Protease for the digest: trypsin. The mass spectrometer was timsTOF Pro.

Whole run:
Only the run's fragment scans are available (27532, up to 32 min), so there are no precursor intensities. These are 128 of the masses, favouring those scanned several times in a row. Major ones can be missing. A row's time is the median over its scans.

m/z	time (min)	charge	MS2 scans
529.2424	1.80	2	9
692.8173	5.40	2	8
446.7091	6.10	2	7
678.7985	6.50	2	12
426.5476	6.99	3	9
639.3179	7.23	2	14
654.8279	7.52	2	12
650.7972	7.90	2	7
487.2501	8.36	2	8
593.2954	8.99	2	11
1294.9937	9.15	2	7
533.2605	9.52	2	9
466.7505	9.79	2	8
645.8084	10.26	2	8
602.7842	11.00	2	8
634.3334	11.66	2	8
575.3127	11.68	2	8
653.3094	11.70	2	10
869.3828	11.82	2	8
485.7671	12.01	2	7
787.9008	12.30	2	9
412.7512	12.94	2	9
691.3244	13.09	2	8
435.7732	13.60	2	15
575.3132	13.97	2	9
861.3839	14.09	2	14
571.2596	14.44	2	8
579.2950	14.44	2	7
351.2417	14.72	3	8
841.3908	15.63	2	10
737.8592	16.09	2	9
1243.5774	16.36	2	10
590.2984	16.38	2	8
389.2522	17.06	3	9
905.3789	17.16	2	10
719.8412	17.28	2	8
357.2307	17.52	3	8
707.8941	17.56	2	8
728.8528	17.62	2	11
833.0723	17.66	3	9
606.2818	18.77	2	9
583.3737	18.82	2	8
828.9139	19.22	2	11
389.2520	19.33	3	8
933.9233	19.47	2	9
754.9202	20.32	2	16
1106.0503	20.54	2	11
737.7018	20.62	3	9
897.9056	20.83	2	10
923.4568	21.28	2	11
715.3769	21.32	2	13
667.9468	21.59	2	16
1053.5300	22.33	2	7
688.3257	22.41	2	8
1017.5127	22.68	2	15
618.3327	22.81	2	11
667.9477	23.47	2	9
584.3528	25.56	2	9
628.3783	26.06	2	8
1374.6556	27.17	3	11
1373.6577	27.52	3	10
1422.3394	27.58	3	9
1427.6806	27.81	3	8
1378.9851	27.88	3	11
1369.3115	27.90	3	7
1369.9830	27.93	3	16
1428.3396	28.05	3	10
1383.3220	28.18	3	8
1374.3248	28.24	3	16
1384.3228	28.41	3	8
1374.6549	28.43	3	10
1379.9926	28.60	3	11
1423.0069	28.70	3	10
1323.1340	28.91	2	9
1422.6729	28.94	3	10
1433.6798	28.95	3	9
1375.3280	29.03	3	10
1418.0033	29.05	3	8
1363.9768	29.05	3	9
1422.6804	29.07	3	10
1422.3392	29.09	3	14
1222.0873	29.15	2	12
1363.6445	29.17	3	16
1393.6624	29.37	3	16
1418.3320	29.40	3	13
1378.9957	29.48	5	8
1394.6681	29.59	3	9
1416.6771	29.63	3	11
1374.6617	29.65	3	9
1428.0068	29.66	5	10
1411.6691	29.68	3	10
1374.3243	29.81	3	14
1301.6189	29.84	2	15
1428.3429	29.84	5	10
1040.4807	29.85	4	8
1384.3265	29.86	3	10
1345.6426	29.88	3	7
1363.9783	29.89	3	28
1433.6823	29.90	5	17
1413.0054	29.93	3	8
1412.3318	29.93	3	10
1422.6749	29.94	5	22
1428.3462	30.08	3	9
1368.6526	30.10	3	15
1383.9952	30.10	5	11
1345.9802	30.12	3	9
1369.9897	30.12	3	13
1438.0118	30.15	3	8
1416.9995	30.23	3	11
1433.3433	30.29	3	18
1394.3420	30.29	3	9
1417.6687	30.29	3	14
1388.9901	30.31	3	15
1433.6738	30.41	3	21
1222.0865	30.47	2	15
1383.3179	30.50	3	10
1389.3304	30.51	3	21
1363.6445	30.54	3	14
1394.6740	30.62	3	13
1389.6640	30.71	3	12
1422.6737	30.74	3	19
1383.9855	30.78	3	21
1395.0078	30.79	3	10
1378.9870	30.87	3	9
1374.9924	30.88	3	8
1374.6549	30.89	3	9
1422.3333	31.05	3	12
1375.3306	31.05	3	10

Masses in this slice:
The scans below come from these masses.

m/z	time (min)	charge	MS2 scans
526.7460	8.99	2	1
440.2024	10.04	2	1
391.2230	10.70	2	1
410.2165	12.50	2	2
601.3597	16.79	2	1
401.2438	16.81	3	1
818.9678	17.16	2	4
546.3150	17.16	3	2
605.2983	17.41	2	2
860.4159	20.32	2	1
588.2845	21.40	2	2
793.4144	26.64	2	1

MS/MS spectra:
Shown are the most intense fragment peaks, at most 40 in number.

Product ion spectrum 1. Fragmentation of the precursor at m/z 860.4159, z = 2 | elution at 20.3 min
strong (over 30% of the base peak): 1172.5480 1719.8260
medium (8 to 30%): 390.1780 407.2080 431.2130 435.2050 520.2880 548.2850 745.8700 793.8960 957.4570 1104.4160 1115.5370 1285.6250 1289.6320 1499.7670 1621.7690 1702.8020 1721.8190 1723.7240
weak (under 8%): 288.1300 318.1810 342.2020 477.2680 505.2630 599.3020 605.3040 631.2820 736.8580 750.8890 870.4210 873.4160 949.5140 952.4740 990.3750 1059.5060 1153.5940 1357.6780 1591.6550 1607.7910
Possible sequences:
  VMGFIGGTSDRPAPISD (0.99)
Ion assignments:
431.21  y4+
599.30  y6+
870.42  y8+
957.46  y9+
1115.54  y11+
1172.55  y12+
1285.63  y13+
435.21  b4+
548.29  b5+
605.30  b6+
1289.63  b13+
1499.77  b15+
793.90  b16++
736.86  y15-NH3++
407.21  a4+
1719.83  p+
318.18  int(GFI)

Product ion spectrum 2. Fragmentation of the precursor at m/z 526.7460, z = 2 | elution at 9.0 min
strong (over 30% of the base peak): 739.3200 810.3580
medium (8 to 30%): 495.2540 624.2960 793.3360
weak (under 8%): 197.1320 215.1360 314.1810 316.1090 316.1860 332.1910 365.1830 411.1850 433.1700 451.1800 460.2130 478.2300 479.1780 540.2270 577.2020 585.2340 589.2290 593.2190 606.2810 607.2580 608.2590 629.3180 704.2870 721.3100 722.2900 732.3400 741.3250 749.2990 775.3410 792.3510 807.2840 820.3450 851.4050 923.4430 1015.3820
Possible sequences:
  EIADEYQGK (0.99)
Ion assignments:
332.19  y3+
495.25  y4+
624.30  y5+
739.32  y6+
810.36  y7+
923.44  y8+
314.18  y3-H2O+
478.23  y4-NH3+
606.28  y5-H2O+
722.29  y6-NH3+
792.35  y7-H2O+
793.34  y7-NH3+
411.19  b4-H2O+
540.23  b5-H2O+
215.14  a2+
479.18  int(ADEY)

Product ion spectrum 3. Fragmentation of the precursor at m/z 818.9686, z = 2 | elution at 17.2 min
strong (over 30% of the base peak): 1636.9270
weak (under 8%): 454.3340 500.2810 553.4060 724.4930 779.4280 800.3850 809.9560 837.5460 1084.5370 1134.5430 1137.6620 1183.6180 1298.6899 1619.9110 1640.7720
Possible sequences:
  KVILVGNLGQDPEVR (0.90)
Ion assignments:
500.28  y4+
800.39  y7+
1084.54  y10+
1183.62  y11+
454.33  b4+
553.41  b5+
837.55  b8+
1137.66  b11+
809.96  p-H2O++
1636.93  p+

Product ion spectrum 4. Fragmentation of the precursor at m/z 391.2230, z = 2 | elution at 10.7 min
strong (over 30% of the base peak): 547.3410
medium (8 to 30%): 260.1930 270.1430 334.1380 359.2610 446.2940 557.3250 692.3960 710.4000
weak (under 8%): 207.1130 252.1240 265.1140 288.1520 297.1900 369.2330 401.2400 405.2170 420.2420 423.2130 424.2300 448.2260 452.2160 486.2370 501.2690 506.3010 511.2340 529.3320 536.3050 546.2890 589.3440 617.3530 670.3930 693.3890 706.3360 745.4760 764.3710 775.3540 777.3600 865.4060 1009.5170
Possible sequences:
  AYTSVLK (0.99)
Ion assignments:
260.19  y2+
359.26  y3+
446.29  y4+
547.34  y5+
710.40  y6+
529.33  y5-H2O+
692.40  y6-H2O+
207.11  a2+
265.11  int(YT)
270.14  int(TSV-H2O)
288.15  int(TSV)

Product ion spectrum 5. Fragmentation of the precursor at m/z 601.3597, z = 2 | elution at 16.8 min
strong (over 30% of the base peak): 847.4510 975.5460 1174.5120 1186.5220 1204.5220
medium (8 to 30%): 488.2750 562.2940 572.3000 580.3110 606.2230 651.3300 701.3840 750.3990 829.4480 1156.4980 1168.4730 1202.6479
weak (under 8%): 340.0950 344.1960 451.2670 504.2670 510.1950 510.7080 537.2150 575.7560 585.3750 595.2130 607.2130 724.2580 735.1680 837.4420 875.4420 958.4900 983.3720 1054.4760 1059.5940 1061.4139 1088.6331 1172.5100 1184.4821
Possible sequences:
  IIKPVFLDEK (0.99)
Ion assignments:
504.27  y4+
651.33  y5+
750.40  y6+
847.45  y7+
975.55  y8+
488.28  y8++
1088.63  y9+
829.45  y7-H2O+
344.20  int(PVF)

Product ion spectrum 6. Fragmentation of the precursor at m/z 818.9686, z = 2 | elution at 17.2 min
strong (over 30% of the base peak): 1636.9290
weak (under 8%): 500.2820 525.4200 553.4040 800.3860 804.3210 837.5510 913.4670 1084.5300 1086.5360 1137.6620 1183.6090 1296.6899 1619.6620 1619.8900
The same precursor as scan 3 and at about the same time. Recurring here: scan 3's b5+, b8+, b11+, y4+, y7+, y10+ and y11+.
Possible sequences:
  KVILVGNLGQDPEVR (0.90)
Ion assignments:
500.28  y4+
800.39  y7+
913.47  y8+
1084.53  y10+
1183.61  y11+
1296.69  y12+
553.40  b5+
837.55  b8+
1137.66  b11+
1636.93  p+

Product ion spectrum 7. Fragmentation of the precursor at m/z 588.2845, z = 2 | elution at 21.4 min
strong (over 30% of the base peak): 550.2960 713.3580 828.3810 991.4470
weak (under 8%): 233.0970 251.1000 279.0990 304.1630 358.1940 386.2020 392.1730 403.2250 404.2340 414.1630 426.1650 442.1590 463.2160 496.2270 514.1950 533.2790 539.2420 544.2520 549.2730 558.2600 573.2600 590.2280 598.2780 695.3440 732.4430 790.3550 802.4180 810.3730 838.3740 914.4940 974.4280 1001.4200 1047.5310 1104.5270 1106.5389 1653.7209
Possible sequences:
  ALYDYFVER (0.99)
Ion assignments:
304.16  y2+
403.23  y3+
550.30  y4+
713.36  y5+
828.38  y6+
991.45  y7+
496.23  y7++
1104.53  y8+
463.22  b4+
386.20  y3-NH3+
695.34  y5-H2O+
810.37  y6-H2O+
974.43  y7-NH3+
544.25  y8-NH3++
426.17  int(DYF)
442.16  int(YDY)

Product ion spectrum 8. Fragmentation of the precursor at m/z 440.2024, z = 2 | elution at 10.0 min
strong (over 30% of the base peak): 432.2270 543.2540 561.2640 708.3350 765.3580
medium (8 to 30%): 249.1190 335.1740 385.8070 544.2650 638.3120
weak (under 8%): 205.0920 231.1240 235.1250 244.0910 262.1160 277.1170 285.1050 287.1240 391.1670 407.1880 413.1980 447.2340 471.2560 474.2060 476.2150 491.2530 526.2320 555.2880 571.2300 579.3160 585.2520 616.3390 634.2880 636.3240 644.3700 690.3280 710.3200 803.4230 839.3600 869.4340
Possible sequences:
  GGGFEPGMK (0.99)
Ion assignments:
335.17  y3+
432.23  y4+
561.26  y5+
708.34  y6+
765.36  y7+
543.25  y5-H2O+
690.33  y6-H2O+
262.12  int(GGF)
277.12  int(FE)

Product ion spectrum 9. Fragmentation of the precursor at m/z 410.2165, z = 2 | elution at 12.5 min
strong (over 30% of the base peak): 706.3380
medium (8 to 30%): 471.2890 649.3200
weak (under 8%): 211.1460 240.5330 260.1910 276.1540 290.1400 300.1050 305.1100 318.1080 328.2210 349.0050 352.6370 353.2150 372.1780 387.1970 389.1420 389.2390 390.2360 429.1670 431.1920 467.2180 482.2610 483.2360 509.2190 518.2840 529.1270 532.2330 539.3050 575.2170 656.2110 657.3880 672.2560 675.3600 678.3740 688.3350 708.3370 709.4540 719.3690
Possible sequences:
  IGMELEK (0.99)
Ion assignments:
276.15  y2+
389.24  y3+
518.28  y4+
649.32  y5+
706.34  y6+
431.19  b4+
688.34  y6-H2O+
318.11  int(GME)
372.18  int(ELE)

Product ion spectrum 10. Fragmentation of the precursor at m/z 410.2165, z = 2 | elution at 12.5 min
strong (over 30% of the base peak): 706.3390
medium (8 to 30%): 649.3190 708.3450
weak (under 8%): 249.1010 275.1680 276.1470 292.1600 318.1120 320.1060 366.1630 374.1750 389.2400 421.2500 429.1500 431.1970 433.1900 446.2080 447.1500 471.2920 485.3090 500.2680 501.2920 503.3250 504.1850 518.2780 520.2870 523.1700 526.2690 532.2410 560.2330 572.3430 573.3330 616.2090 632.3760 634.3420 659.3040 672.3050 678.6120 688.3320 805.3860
Same precursor as scan 9 and at about the same time. Recurring here: that scan's b4+, y3+, y4+, y5+ and y6+.
Possible sequences:
  IGMELEK (0.98)
Ion assignments:
389.24  y3+
518.28  y4+
649.32  y5+
706.34  y6+
431.20  b4+
500.27  y4-H2O+
688.33  y6-H2O+
526.27  b5-H2O+
318.11  int(GME)
374.18  int(MEL)

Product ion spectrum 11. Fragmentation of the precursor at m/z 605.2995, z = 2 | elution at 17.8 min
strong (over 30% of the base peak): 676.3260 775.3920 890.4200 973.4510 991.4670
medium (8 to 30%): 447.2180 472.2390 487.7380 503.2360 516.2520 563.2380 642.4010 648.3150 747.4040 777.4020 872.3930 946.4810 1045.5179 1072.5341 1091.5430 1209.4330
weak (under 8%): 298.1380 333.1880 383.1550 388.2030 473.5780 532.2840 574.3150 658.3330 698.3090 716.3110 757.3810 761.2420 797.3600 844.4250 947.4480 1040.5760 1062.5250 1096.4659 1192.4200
Possible sequences:
  FKGDDIVDTVT (0.99)
Ion assignments:
1062.53  y10+
333.19  b3+
563.24  b5+
676.33  b6+
775.39  b7+
388.20  b7++
890.42  b8+
991.47  b9+
757.38  b7-H2O+
973.45  b9-H2O+
1072.53  b10-H2O+
747.40  a7+

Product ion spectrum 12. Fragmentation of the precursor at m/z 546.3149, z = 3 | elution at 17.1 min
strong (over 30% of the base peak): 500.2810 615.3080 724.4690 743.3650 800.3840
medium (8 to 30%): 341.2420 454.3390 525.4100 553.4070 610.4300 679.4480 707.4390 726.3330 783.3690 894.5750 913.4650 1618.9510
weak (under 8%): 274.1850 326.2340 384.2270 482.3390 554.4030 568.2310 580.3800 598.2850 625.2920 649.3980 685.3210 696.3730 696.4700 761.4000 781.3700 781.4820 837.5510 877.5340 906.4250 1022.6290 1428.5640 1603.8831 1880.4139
The same neutral mass as scan 3, in a different charge state and at about the same time. Shared peaks include that scan's b4+, b5+, b8+, y4+ and y7+.
Possible sequences:
  KVILVGNLGQDPEVR (0.99)
Ion assignments:
274.19  y2+
500.28  y4+
615.31  y5+
743.37  y6+
800.38  y7+
913.47  y8+
454.34  b4+
553.41  b5+
610.43  b6+
724.47  b7+
837.55  b8+
894.58  b9+
1022.63  b10+
598.29  y5-NH3+
726.33  y6-NH3+
783.37  y7-NH3+
696.37  y13-H2O++
707.44  b7-NH3+
877.53  b9-NH3+
525.41  a5+
696.47  a7+

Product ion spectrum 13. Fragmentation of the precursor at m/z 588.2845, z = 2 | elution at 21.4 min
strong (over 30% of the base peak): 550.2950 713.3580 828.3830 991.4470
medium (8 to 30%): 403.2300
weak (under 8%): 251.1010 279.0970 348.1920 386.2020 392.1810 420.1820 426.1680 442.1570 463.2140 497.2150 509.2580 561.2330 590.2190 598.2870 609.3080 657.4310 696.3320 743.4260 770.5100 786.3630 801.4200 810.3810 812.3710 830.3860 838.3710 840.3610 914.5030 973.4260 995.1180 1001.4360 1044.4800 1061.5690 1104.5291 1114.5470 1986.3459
Same precursor as scan 7 and at about the same time. Shared peaks include scan 7's b4+, y3+, y4+, y5+, y6+, y7+ and y8+.
Possible sequences:
  ALYDYFVER (0.99)
Ion assignments:
403.23  y3+
550.30  y4+
713.36  y5+
828.38  y6+
991.45  y7+
1104.53  y8+
348.19  b3+
463.21  b4+
386.20  y3-NH3+
696.33  y5-NH3+
810.38  y6-H2O+
251.10  int(YD-CO)
279.10  int(YD)
392.18  int(LYD)
442.16  int(YDY)

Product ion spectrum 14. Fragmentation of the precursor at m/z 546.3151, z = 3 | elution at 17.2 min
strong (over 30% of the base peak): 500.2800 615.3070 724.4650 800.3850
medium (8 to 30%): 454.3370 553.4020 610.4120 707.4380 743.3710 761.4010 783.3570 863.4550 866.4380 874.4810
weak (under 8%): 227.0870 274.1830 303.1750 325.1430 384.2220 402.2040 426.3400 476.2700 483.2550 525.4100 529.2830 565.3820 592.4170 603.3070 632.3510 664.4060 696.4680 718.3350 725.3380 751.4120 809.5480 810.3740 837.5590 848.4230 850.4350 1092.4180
Same precursor as scan 12 and at about the same time. Shared peaks include that scan's b5+, b7+, b8+, y2+, y4+, y5+, y6+ and y7+.
Possible sequences:
  KVILVGNLGQDPEVR (0.99)
Ion assignments:
274.18  y2+
500.28  y4+
615.31  y5+
743.37  y6+
800.39  y7+
454.34  b4+
553.40  b5+
724.47  b7+
837.56  b8+
483.26  y4-NH3+
783.36  y7-NH3+
592.42  b6-H2O+
707.44  b7-NH3+
426.34  a4+
525.41  a5+
696.47  a7+
384.22  int(LVGN)

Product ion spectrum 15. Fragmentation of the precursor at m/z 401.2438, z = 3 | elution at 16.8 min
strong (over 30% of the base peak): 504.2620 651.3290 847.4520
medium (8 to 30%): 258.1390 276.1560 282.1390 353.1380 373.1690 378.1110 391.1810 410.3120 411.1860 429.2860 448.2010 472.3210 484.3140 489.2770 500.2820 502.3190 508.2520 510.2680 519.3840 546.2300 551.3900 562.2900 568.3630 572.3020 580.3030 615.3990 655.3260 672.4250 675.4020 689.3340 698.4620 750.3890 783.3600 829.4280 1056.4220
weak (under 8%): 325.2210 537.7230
The same neutral mass as scan 5, in a different charge state and at about the same time. Recurring here: that scan's y4+, y5+, y6+ and y7+.
Possible sequences:
  IIKPVFLDEK (0.99)
Ion assignments:
276.16  y2+
391.18  y3+
504.26  y4+
651.33  y5+
750.39  y6+
847.45  y7+
551.39  b5+
698.46  b6+
373.17  y3-H2O+
325.22  int(KPV)
572.30  int(PVFLD)

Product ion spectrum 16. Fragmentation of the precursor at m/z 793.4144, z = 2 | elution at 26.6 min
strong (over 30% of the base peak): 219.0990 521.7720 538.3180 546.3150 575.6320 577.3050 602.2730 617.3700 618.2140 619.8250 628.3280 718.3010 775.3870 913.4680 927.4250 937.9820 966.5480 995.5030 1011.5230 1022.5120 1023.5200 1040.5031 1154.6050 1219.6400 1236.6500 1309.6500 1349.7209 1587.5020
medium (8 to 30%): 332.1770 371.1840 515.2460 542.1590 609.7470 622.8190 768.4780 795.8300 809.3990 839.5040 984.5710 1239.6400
Possible sequences:
  LQESGSPIDLITLAE (0.90)
Ion assignments:
219.10  y2+
332.18  y3+
546.32  y5+
984.57  y9+
515.25  b5+
602.27  b6+
927.43  b9+
966.55  y9-H2O+
1022.51  b10-H2O+
1236.65  b12-H2O+
1349.72  b13-H2O+
1023.52  b10-H2O+ isotope

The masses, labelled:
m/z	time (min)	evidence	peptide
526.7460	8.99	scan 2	EIADEYQGK
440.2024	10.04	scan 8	GGGFEPGMK
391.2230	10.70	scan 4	AYTSVLK
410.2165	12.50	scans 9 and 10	IGMELEK
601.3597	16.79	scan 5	IIKPVFLDEK
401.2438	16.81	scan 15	IIKPVFLDEK
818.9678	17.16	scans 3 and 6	KVILVGNLGQDPEVR
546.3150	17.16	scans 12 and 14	KVILVGNLGQDPEVR
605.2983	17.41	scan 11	FKGDDIVDTVT
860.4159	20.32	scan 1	VMGFIGGTSDRPAPISD
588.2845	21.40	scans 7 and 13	ALYDYFVER
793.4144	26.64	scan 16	LQESGSPIDLITLAE